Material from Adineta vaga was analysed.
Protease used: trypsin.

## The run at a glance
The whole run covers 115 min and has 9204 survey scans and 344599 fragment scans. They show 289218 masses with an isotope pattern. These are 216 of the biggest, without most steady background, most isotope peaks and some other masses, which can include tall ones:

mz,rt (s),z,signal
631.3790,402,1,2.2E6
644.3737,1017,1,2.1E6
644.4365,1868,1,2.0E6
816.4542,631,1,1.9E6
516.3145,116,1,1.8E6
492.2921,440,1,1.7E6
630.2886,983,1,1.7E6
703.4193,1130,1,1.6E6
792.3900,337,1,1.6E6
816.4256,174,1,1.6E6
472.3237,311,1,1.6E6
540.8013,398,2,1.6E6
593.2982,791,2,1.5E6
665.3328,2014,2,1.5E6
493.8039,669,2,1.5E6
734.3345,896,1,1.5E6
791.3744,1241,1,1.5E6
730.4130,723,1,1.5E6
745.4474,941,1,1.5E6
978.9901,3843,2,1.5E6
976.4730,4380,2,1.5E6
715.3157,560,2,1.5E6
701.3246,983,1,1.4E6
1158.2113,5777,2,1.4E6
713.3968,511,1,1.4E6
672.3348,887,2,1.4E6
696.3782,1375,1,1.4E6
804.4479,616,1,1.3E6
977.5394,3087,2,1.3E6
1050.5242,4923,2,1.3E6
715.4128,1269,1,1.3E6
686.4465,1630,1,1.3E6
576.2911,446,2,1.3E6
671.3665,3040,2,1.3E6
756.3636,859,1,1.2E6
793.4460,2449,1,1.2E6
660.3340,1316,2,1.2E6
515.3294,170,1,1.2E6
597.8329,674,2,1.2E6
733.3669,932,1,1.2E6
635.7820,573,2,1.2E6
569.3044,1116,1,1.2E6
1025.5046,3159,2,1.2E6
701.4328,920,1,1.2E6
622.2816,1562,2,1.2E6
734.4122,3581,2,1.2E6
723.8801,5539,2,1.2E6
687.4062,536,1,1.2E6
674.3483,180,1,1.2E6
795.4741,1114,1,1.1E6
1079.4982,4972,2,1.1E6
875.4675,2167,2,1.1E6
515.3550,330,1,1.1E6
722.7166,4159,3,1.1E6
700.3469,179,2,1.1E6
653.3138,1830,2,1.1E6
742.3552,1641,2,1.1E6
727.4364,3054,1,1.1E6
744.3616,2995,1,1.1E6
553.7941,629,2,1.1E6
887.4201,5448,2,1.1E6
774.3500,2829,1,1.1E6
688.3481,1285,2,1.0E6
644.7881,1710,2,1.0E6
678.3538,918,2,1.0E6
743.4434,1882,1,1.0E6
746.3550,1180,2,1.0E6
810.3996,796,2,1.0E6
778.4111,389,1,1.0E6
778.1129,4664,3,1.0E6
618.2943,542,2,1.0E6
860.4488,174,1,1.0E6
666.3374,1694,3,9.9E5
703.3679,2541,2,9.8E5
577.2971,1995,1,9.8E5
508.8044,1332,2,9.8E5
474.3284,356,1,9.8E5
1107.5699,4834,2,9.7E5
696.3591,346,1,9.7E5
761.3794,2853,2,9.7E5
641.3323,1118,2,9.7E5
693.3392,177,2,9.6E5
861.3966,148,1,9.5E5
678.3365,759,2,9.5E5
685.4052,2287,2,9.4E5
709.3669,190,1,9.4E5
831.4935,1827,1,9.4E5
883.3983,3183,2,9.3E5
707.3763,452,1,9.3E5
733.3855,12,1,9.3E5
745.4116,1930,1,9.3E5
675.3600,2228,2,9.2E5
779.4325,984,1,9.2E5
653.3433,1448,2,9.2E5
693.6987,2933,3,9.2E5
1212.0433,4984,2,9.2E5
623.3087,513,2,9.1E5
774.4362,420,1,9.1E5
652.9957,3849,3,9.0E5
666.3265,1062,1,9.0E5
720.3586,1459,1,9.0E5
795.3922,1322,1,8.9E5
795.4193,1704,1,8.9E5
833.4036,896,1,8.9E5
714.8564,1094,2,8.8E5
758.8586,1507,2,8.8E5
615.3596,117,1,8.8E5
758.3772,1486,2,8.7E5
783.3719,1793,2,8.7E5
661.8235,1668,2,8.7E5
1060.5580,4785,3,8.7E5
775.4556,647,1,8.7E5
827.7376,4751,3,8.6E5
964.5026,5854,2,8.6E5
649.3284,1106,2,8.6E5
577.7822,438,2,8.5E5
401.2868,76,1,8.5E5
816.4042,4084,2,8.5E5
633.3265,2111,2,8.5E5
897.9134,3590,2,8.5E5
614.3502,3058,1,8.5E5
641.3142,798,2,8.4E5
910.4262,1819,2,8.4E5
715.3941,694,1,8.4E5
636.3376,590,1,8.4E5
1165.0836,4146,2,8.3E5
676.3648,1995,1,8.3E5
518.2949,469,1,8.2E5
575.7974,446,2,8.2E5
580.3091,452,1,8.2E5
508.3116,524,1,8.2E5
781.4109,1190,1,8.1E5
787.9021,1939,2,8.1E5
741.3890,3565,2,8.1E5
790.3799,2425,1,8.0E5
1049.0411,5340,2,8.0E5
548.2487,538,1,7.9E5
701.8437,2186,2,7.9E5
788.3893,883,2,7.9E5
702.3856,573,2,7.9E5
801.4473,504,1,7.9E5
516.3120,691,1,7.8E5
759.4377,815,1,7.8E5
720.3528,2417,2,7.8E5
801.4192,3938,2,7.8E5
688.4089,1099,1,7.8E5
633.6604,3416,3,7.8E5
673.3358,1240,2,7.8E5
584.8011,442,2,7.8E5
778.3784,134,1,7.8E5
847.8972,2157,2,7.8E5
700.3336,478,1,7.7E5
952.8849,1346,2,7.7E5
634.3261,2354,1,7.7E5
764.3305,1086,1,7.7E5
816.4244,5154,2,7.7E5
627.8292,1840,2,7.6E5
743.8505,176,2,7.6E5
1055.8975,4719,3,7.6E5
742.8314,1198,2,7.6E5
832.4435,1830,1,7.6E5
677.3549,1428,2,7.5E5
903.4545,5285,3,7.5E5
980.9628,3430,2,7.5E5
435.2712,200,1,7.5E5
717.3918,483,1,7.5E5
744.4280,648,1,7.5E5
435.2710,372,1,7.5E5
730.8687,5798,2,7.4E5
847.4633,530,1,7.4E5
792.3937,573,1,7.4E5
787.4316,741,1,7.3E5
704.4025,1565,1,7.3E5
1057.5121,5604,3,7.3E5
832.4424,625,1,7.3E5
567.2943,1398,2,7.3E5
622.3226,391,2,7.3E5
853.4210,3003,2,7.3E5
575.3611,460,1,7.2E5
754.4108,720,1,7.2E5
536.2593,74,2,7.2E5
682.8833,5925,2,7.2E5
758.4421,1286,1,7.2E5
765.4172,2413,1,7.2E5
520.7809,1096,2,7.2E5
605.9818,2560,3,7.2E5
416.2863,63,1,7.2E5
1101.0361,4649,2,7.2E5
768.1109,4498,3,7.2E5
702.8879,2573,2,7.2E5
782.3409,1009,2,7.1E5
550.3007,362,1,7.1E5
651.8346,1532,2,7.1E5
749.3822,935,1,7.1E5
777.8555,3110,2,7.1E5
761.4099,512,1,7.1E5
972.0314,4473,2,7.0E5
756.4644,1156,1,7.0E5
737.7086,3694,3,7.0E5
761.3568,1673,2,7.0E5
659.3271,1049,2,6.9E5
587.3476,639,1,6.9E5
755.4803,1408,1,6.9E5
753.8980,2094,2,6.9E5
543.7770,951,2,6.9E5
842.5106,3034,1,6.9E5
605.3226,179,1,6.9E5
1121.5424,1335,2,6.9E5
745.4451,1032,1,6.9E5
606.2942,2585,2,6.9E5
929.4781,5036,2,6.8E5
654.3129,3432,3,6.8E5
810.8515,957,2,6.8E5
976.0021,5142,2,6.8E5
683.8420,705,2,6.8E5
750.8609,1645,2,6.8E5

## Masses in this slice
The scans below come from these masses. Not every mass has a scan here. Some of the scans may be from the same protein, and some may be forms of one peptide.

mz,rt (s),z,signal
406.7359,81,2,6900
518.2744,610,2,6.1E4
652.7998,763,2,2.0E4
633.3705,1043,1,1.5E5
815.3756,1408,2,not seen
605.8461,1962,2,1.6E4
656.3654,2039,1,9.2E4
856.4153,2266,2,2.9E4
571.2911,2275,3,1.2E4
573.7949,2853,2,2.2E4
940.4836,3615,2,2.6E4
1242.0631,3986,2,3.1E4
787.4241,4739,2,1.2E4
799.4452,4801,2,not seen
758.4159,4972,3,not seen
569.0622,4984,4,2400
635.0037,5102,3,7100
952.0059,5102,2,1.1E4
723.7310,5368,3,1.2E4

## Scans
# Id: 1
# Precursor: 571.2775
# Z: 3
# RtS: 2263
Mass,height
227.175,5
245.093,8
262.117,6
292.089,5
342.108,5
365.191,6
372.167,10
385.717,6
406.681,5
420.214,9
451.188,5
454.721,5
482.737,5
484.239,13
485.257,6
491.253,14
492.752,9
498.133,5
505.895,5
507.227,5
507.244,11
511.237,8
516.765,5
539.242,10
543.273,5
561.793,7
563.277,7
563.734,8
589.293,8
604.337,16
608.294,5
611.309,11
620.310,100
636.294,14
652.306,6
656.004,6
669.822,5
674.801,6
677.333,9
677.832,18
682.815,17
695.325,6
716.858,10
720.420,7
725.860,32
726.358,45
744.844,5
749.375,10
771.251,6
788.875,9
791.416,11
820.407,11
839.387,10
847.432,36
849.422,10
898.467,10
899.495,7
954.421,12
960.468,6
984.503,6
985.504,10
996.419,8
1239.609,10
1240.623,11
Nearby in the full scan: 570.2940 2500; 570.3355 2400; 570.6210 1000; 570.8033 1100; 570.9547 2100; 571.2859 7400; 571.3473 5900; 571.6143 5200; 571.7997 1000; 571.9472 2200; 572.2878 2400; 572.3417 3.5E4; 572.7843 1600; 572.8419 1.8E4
Annotated peaks:
y4 420.214
y5 491.253
y6 604.337
y8 847.432
y9 984.503
y9²⁺ 492.752
y10²⁺ 543.273
y12 1239.609
y12²⁺ 620.310
y13²⁺ 677.333
b2 262.117
b14²⁺ 725.860
y9-NH3²⁺ 484.239
y11-NH3²⁺ 563.277
y12-H2O²⁺ 611.309
y14-H2O²⁺ 716.858
b2-NH3 245.093
internal PGTHGW 636.294
b14²⁺ iso1 726.358
y12 iso1 1240.623
ID: FNPNPGTHGWIASADK (confidence 99%)
Source protein: C2H2-type domain-containing protein (IZO911_LOCUS13057, A0A814BVJ8, Adineta steineri)

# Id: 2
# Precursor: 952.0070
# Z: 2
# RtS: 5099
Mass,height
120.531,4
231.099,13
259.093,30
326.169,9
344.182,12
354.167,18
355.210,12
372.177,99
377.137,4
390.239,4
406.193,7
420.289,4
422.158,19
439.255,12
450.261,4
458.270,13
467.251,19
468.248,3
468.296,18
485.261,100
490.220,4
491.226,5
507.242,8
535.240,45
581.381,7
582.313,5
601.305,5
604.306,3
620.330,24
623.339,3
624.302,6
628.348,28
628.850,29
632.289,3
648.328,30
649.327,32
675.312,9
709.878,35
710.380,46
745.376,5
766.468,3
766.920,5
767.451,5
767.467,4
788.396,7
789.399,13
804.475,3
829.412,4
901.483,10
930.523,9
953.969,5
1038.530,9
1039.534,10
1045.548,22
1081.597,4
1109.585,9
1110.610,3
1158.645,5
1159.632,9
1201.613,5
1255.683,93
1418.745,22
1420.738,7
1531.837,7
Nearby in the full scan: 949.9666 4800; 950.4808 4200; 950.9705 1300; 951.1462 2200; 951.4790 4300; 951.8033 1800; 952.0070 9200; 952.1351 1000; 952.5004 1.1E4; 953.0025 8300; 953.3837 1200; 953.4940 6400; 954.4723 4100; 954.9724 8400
Annotated peaks: none made
ID: none found

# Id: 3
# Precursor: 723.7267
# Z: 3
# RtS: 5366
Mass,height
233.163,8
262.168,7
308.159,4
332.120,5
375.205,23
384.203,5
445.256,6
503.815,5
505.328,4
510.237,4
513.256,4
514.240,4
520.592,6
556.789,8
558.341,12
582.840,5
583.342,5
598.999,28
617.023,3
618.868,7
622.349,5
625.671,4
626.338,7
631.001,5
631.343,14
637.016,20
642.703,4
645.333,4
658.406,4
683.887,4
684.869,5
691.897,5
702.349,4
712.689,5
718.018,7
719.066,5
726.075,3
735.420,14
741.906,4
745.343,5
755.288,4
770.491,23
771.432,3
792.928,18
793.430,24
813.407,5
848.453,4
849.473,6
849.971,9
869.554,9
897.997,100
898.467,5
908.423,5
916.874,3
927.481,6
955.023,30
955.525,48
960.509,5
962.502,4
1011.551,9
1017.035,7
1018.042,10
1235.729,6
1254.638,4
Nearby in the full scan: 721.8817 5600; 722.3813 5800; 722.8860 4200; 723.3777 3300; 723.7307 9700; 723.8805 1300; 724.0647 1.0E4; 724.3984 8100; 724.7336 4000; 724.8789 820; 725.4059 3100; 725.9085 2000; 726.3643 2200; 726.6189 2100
Annotated peaks:
y4 445.256
y5 558.341
y7 770.491
y8 869.554
y9²⁺ 503.815
y11²⁺ 582.840
y12 1235.729
y13²⁺ 691.897
y14²⁺ 735.420
y15²⁺ 792.928
y16²⁺ 849.473
y17²⁺ 897.997
y17³⁺ 598.999
y18²⁺ 955.023
y18³⁺ 637.016
y19²⁺ 1011.551
b3 375.205
b18-H2O²⁺ 960.509
a2 233.163
y11²⁺ iso1 583.342
y15²⁺ iso1 793.430
y16²⁺ iso1 849.971
y18²⁺ iso1 955.525
ID: FLNPLDSFAASHVIVLNVGR (confidence 90%)
Source protein: C2H2-type domain-containing protein (IZO911_LOCUS13057, A0A814BVJ8, Adineta steineri)

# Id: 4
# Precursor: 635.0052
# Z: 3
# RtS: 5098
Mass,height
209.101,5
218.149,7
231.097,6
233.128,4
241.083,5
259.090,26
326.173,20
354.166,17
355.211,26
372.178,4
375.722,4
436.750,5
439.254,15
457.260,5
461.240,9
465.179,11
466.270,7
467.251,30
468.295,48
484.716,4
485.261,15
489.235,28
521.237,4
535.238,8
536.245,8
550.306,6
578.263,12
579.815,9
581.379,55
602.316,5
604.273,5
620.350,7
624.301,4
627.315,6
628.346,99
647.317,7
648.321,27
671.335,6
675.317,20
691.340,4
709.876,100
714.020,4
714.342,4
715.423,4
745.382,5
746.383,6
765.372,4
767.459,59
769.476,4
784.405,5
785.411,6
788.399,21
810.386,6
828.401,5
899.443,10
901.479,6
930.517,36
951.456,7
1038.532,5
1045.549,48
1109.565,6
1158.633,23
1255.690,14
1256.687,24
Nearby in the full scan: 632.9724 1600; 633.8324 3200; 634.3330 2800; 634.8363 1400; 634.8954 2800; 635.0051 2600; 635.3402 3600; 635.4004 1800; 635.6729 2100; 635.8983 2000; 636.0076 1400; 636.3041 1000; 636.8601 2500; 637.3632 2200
Annotated peaks: none made
ID: no confident match

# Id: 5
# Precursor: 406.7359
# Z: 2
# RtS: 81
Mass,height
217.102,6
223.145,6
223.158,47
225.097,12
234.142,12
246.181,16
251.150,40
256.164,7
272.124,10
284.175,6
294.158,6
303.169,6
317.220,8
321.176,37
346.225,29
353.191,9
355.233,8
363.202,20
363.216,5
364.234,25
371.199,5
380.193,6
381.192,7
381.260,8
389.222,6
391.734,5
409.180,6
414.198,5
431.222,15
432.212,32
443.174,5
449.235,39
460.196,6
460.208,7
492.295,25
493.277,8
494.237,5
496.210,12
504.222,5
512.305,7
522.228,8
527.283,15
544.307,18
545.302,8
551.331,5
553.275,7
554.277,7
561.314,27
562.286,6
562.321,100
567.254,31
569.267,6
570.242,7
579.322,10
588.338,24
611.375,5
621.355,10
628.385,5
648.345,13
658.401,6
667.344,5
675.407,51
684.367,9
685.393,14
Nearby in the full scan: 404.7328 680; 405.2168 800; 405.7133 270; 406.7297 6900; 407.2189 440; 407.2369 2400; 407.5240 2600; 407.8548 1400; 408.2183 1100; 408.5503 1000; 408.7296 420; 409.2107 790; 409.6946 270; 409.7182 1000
Annotated peaks:
y2 234.142
y3 321.176
y4 449.235
y5 562.321
y6 675.407
b2 251.150
b3 364.234
b4 492.295
b5 579.322
y3-H2O 303.169
y4-H2O 431.222
y4-NH3 432.212
y5-H2O 544.307
y5-NH3 545.302
b3-H2O 346.225
b5-H2O 561.314
b6-H2O 648.345
a2 223.158
a5 551.331
internal ILQ 355.233
ID: HILQSSK (confidence 95%)
Source protein: Uncharacterized protein (XAT740_LOCUS50190, A0A816C696, Adineta ricciae)

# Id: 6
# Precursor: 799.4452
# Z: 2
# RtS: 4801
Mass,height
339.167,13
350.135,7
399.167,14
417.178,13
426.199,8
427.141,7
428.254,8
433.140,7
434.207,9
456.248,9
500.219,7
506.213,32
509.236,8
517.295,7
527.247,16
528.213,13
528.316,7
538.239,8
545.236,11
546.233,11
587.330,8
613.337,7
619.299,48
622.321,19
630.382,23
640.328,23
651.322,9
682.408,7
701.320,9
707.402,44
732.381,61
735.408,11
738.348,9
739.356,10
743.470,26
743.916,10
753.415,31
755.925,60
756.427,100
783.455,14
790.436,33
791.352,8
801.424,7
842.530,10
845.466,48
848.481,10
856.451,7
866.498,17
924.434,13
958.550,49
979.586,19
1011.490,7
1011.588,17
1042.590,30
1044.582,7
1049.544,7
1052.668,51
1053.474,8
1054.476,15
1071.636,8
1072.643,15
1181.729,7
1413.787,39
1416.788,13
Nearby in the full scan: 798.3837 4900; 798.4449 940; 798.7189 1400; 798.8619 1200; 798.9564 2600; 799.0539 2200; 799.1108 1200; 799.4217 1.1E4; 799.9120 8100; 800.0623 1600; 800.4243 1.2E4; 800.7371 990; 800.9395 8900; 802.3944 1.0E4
Annotated peaks:
y4 506.213
y5 619.299
y6 732.381
y7 845.466
y8 958.550
y9 1071.636
y13 1413.787
y13²⁺ 707.402
y14²⁺ 755.925
b4 339.167
b5 426.199
b6 527.247
b7 640.328
b8 753.415
b9 866.498
b10 979.586
b6-H2O 509.236
b7-H2O 622.321
b8-H2O 735.408
b9-H2O 848.481
prec-H2O²⁺ 790.436
internal PGSTL 456.248
y14²⁺ iso1 756.427
ID: SPPGSTLLLILNC(cam)GR (confidence 99%)
Source protein: C2H2-type domain-containing protein (IZO911_LOCUS13057, A0A814BVJ8, Adineta steineri)

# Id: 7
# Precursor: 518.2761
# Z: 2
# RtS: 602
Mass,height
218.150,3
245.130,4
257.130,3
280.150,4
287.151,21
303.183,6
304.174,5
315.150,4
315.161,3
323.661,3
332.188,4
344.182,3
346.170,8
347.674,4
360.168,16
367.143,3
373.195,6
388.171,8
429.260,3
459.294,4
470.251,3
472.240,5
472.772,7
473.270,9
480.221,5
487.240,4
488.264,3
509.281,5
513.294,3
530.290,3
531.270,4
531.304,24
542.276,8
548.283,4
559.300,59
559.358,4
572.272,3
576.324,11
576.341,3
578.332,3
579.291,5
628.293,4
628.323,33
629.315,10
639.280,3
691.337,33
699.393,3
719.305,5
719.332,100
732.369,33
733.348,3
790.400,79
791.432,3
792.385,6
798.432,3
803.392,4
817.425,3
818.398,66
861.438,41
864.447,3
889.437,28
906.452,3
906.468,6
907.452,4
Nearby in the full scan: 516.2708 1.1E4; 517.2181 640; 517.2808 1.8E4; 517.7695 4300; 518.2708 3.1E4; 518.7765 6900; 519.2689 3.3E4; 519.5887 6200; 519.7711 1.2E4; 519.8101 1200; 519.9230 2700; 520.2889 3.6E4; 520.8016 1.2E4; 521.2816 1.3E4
Annotated peaks:
y2 218.150
y5 548.283
y7 732.369
b2 304.174
b4 488.264
b5 559.300
b5²⁺ 280.150
b6 719.332
b6²⁺ 360.168
b7 818.398
b8 889.437
b2-NH3 287.151
b4-H2O 470.251
b5-NH3 542.276
a5 531.304
a6 691.337
a7 790.400
a8 861.438
ID: FRPSAC(cam)VAK (confidence 98%)
Source protein: C2H2-type domain-containing protein (IZO911_LOCUS13057, A0A814BVJ8, Adineta steineri)

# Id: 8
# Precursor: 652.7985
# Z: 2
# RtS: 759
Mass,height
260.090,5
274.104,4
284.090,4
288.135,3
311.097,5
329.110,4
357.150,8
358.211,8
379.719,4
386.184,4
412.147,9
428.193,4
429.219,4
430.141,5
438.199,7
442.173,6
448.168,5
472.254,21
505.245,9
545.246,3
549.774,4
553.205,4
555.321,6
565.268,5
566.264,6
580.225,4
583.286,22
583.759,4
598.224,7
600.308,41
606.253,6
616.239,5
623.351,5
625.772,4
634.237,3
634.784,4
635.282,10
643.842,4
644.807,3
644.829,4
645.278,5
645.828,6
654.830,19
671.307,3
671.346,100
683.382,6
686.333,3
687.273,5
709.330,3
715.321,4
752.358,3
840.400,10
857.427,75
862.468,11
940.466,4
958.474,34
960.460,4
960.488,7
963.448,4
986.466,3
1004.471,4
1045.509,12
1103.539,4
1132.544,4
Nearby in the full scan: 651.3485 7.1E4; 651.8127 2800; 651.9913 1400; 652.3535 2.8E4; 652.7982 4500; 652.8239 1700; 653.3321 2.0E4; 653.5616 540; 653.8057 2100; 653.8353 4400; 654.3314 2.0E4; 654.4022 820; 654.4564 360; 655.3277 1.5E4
Annotated peaks:
y3 358.211
y4 472.254
y5 600.308
y6 671.346
y7 857.427
y7²⁺ 429.219
y8 958.474
y9 1045.509
y10 1132.544
b3 260.090
b5 448.168
b6 634.237
y5-NH3 583.286
y7-NH3 840.400
y8-H2O 940.466
b4-H2O 329.110
b6-H2O 616.239
b7-H2O 687.273
a6 606.253
internal TW 288.135
internal QNN 357.150
internal WAQ 386.184
ID: GDSSTWAQNNPK (confidence 99%)
Source protein: C2H2-type domain-containing protein (IZO911_LOCUS13057, A0A814BVJ8, Adineta steineri)

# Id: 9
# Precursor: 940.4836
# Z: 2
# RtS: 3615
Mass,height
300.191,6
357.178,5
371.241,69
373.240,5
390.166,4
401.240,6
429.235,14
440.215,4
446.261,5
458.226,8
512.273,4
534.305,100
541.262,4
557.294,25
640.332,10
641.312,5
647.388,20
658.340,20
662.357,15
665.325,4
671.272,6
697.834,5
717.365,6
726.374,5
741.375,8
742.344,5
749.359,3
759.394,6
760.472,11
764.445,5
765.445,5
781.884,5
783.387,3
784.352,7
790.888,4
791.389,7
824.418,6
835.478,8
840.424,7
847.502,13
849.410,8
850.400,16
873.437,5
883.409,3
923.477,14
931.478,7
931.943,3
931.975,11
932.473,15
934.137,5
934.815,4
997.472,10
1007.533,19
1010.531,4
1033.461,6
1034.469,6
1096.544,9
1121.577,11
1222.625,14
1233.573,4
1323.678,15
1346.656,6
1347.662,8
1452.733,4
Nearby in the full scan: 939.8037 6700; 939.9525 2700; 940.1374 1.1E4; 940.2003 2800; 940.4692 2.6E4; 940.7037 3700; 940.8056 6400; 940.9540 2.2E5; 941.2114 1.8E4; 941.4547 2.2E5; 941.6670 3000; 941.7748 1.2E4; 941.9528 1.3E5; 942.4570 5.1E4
Annotated peaks:
y3 371.241
y4 534.305
y5 647.388
y6 760.472
y7 847.502
y8 1007.533
y9 1121.577
y10 1222.625
y11 1323.678
y12²⁺ 726.374
y13²⁺ 790.888
y14²⁺ 840.424
b3 300.191
b4 429.235
b5 557.294
b6 658.340
b7 759.394
b8 873.437
b9 1033.461
b11 1233.573
b12 1346.656
y12-H2O²⁺ 717.365
y13-H2O²⁺ 781.884
b6-H2O 640.332
b6-NH3 641.312
b7-H2O 741.375
a4 401.240
prec-H2O²⁺ 931.478
prec-NH3²⁺ 931.975
internal VEQ 357.178
internal VEQT 458.226
y13²⁺ iso1 791.389
prec-NH3²⁺ iso1 932.473
b9 iso1 1034.469
b12 iso1 1347.662
ID: SLVEQTTNC(cam)SLIYPVR (confidence 99%)
Source protein: C2H2-type domain-containing protein (IZO911_LOCUS13057, A0A814BVJ8, Adineta steineri)

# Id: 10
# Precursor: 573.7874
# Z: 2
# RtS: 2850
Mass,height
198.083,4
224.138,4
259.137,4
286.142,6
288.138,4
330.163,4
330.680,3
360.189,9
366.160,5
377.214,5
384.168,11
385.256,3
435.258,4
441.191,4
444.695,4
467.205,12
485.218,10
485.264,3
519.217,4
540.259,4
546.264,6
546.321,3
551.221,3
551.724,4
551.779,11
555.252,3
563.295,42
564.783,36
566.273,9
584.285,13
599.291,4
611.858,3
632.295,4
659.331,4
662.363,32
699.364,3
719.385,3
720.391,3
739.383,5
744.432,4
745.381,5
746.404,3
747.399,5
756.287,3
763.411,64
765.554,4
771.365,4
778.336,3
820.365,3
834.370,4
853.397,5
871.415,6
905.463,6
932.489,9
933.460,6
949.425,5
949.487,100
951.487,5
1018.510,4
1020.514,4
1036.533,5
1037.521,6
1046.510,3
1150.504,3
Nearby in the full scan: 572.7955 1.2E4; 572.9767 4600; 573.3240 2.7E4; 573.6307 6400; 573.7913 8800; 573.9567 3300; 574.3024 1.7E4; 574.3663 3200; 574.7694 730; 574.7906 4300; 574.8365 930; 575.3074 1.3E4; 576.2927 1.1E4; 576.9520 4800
Annotated peaks:
y3 377.214
y4 563.295
y5 662.363
y6 763.411
y7 949.487
y8 1018.510
b3 384.168
b4 485.218
b5 584.285
b7 871.415
y2-NH3 259.137
y3-NH3 360.189
y4-NH3 546.264
b3-H2O 366.160
b4-H2O 467.205
b5-H2O 566.273
b7-H2O 853.397
prec-H2O²⁺ 564.783
internal WT 288.138
ID: QS(-h2o)WTVWTTR (confidence 85%)
Source protein: C2H2-type domain-containing protein (IZO911_LOCUS13057, A0A814BVJ8, Adineta steineri)

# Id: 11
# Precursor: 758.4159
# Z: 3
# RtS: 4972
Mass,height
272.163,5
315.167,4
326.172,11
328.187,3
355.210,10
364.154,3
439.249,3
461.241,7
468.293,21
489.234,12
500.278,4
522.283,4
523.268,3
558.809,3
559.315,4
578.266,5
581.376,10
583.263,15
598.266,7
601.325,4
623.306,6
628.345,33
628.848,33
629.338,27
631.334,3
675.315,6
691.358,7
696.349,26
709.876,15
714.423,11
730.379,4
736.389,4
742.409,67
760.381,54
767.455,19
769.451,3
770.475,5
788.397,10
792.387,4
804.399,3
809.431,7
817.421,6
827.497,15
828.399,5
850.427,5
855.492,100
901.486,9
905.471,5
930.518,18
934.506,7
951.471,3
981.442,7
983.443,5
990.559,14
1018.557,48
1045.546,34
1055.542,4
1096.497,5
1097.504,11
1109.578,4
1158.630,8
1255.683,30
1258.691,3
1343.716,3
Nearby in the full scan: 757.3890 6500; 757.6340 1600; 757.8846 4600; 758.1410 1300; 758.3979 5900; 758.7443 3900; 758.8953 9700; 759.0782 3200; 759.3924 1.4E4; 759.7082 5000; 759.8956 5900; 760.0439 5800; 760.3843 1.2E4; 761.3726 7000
Annotated peaks: none made
ID: unknown

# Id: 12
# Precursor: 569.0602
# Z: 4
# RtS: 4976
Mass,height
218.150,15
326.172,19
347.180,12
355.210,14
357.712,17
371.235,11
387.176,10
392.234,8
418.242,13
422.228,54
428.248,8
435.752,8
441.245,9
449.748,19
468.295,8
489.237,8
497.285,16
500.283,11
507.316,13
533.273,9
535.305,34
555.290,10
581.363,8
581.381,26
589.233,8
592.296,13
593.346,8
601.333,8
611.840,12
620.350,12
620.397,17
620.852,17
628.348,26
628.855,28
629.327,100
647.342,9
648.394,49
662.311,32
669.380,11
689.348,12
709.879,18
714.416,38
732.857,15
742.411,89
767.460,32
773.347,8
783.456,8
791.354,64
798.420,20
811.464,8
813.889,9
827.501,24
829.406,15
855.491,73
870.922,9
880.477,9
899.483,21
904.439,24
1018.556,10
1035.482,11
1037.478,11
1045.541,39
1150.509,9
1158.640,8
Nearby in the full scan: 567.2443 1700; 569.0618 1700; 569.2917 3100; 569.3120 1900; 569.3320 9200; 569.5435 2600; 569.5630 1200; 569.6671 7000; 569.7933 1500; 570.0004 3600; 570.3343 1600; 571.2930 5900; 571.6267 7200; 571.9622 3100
Annotated peaks: none made
ID: not identified

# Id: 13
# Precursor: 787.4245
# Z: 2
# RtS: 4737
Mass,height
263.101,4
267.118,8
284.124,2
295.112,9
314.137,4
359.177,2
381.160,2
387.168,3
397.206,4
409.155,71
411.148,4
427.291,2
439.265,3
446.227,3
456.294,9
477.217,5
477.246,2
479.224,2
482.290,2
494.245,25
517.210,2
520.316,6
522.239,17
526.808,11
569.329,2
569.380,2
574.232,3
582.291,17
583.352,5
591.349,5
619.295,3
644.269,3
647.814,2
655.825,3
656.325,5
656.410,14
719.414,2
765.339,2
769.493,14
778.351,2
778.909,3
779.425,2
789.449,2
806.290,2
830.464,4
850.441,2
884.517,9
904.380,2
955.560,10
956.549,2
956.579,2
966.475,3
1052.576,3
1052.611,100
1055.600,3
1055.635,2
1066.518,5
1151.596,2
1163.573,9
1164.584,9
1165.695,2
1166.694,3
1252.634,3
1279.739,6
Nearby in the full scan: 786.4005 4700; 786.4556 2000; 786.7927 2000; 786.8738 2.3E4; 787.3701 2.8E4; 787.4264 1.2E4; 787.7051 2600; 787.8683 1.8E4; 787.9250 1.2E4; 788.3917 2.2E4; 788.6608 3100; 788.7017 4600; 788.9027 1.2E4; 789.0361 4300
Annotated peaks:
y4 456.294
y5 569.380
y6 656.410
y7 769.493
y8 884.517
y9 955.560
y10 1052.611
y10²⁺ 526.808
y11 1165.695
y11²⁺ 583.352
y12 1279.739
b2 295.112
b3 409.155
b4 522.239
b5 619.295
y4-NH3 439.265
a2 267.118
a3 381.160
a4 494.245
prec-NH3²⁺ 778.909
internal PAD 284.124
internal MNI 359.177
internal IPAD 397.206
y11 iso1 1166.694
ID: YMNIPADISLPAIR (confidence 99%)
Source protein: Uncharacterized protein (XAT740_LOCUS50190, A0A816C696, Adineta ricciae)

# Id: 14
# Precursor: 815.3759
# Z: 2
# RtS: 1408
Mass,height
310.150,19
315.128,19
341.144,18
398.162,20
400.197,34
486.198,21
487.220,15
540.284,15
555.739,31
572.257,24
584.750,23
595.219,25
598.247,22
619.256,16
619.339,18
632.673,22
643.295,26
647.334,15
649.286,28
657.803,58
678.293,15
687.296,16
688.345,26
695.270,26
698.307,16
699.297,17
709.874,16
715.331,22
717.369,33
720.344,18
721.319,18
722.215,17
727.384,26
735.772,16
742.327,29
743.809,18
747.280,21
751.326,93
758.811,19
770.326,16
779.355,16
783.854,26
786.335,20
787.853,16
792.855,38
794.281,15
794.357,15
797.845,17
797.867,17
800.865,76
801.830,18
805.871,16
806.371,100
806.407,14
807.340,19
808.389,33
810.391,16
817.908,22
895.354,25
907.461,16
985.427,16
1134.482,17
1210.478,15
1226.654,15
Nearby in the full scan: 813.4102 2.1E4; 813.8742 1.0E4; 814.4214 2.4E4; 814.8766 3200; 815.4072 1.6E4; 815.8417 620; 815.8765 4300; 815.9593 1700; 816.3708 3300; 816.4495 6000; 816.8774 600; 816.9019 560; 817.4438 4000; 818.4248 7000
Annotated peaks: none made
ID: no confident match

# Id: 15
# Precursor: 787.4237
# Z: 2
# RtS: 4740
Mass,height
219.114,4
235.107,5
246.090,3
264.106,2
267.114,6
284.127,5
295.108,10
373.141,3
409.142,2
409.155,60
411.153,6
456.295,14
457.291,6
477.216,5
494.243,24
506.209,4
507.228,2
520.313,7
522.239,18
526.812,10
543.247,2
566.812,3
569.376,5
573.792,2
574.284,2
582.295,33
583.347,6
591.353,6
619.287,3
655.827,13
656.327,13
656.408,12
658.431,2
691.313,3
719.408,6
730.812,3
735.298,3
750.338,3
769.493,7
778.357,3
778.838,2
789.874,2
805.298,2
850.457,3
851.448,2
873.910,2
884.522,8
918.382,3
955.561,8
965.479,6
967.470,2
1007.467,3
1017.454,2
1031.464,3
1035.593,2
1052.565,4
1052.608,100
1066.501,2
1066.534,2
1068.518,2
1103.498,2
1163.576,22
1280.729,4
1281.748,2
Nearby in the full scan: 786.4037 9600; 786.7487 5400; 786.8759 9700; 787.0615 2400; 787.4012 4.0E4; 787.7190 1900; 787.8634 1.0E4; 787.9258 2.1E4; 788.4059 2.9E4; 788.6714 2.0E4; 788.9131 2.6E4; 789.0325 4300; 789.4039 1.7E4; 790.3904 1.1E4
Same precursor as scan 13 and at about the same time. Recurring here: that scan's y5, y6, y7, y8, y9, y10, y10²⁺ and y11²⁺.
Annotated peaks:
y4 456.295
y5 569.376
y6 656.408
y7 769.493
y8 884.522
y9 955.561
y10 1052.608
y10²⁺ 526.812
y11²⁺ 583.347
b2 295.108
b3 409.155
b4 522.239
b5 619.287
y10-NH3 1035.593
a2 267.114
a4 494.243
internal MN 246.090
ID: YMNIPADISLPAIR (confidence 99%)
Source protein: Uncharacterized protein (XAT740_LOCUS50190, A0A816C696, Adineta ricciae)

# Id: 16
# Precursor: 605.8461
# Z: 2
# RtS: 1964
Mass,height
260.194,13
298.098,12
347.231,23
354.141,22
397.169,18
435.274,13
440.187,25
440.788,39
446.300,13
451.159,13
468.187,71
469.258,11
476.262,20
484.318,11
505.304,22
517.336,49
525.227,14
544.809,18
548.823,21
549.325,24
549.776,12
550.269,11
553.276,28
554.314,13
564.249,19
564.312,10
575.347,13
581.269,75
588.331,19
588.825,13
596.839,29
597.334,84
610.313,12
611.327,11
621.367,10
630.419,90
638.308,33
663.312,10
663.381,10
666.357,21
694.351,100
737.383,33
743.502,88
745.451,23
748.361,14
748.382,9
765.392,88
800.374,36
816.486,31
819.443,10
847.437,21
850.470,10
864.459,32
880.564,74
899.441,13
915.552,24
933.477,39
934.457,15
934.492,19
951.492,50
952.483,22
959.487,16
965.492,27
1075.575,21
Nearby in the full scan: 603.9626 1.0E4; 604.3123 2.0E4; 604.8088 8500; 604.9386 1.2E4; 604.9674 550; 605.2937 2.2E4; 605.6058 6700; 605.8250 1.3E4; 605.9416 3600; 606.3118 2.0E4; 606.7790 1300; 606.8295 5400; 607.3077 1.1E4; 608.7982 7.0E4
Annotated peaks:
y2 260.194
y3 347.231
y4 446.300
y5 517.336
y6 630.419
y7 743.502
y8 880.564
y8²⁺ 440.788
y9²⁺ 505.304
y10²⁺ 548.823
b4 468.187
b5 581.269
b6 694.351
b7 765.392
b8 864.459
b9 951.492
b4-NH3 451.159
b5-NH3 564.249
b7-NH3 748.361
b8-NH3 847.437
b9-H2O 933.477
b9-NH3 934.457
a4 440.187
a5 553.276
a6 666.357
prec-H2O²⁺ 596.839
prec-NH3²⁺ 597.334
internal SEH 354.141
internal HLIA 435.274
y10²⁺ iso1 549.325
ID: NSEHLIAVSLK (confidence 99%)
Source protein: C2H2-type domain-containing protein (IZO911_LOCUS13057, A0A814BVJ8, Adineta steineri)

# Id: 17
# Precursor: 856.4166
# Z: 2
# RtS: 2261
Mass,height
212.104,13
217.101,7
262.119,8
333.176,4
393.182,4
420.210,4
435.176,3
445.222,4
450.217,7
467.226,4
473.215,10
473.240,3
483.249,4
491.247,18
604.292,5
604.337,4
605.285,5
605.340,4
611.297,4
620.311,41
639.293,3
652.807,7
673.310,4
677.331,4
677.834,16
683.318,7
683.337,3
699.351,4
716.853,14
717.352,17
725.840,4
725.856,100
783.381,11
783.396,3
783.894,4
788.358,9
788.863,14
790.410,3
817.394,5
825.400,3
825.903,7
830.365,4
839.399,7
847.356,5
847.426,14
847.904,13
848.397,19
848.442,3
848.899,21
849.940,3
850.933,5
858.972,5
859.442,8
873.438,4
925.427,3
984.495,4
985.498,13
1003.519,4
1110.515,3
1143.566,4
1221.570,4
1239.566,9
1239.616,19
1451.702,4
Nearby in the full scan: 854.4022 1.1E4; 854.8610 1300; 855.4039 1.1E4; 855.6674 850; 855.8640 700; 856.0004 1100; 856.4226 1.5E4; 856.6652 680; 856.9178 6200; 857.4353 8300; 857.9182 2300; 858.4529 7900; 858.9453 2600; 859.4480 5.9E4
The same neutral mass as scan 1, in a different charge state and at about the same time. Recurring here: scan 1's y4, y5, y6, y8, y9, y12, y12²⁺ and y13²⁺.
Annotated peaks:
y3 333.176
y4 420.210
y5 491.247
y6 604.337
y7 790.410
y8 847.426
y9 984.495
y12 1239.616
y12²⁺ 620.311
y13²⁺ 677.331
y14²⁺ 725.856
b2 262.119
b4 473.215
b11 1221.570
b11²⁺ 611.297
b14²⁺ 725.840
y5-H2O 473.240
y14-NH3²⁺ 717.352
b14-H2O²⁺ 716.853
a4 445.222
prec-NH3²⁺ 847.904
internal NP 212.104
internal PNPGT 467.226
ID: FNPNPGTHGWIASADK (confidence 99%)
Source protein: C2H2-type domain-containing protein (IZO911_LOCUS13057, A0A814BVJ8, Adineta steineri)

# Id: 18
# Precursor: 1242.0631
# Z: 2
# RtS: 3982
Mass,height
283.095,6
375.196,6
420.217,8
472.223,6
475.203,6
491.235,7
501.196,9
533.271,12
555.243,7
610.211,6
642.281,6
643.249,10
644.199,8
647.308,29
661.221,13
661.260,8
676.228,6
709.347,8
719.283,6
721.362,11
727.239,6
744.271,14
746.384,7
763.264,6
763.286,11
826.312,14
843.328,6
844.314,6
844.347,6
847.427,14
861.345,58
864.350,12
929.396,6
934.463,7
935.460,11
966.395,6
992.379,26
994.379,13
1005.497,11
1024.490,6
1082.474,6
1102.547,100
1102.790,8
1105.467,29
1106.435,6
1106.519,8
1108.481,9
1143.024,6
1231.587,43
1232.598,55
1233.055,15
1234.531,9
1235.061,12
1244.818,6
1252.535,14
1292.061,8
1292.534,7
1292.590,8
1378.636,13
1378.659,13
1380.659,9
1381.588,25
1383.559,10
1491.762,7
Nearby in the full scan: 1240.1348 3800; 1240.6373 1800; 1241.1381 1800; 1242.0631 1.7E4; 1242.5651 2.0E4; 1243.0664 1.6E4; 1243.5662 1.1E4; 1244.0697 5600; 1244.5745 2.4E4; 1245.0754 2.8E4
Annotated peaks: none made
ID: not identified

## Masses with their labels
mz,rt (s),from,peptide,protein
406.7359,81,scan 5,HILQSSK,Uncharacterized protein (A0A816C696)
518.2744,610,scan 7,FRPSAC(cam)VAK,C2H2-type domain-containing protein (A0A814BVJ8)
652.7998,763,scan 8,GDSSTWAQNNPK,C2H2-type domain-containing protein (A0A814BVJ8)
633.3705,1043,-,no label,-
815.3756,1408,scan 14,no label,-
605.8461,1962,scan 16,NSEHLIAVSLK,C2H2-type domain-containing protein (A0A814BVJ8)
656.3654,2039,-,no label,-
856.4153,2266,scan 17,FNPNPGTHGWIASADK,C2H2-type domain-containing protein (A0A814BVJ8)
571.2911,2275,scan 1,FNPNPGTHGWIASADK,C2H2-type domain-containing protein (A0A814BVJ8)
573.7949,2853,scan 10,QS(-h2o)WTVWTTR,C2H2-type domain-containing protein (A0A814BVJ8)
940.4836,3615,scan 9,SLVEQTTNC(cam)SLIYPVR,C2H2-type domain-containing protein (A0A814BVJ8)
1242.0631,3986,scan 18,no label,-
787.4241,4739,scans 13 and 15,YMNIPADISLPAIR,Uncharacterized protein (A0A816C696)
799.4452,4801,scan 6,SPPGSTLLLILNC(cam)GR,C2H2-type domain-containing protein (A0A814BVJ8)
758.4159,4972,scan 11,no label,-
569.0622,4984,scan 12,no label,-
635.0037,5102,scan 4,no label,-
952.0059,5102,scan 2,no label,-
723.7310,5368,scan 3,FLNPLDSFAASHVIVLNVGR,C2H2-type domain-containing protein (A0A814BVJ8)

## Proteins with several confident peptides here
- Scans 1, 3, 6, 7, 8, 9, 10, 16 and 17: 8 peptides of C2H2-type domain-containing protein (IZO911_LOCUS13057, A0A814BVJ8, Adineta steineri). These scans cover residues 603-622, 670-684, 807-822, 839-849, 852-860, 953-973 and 1046-1061 of its 1091 residues.
- Scans 5, 13 and 15: 2 peptides of Uncharacterized protein (XAT740_LOCUS50190, A0A816C696, Adineta ricciae). These scans cover residues 150-156 and 165-178 of its 218 residues.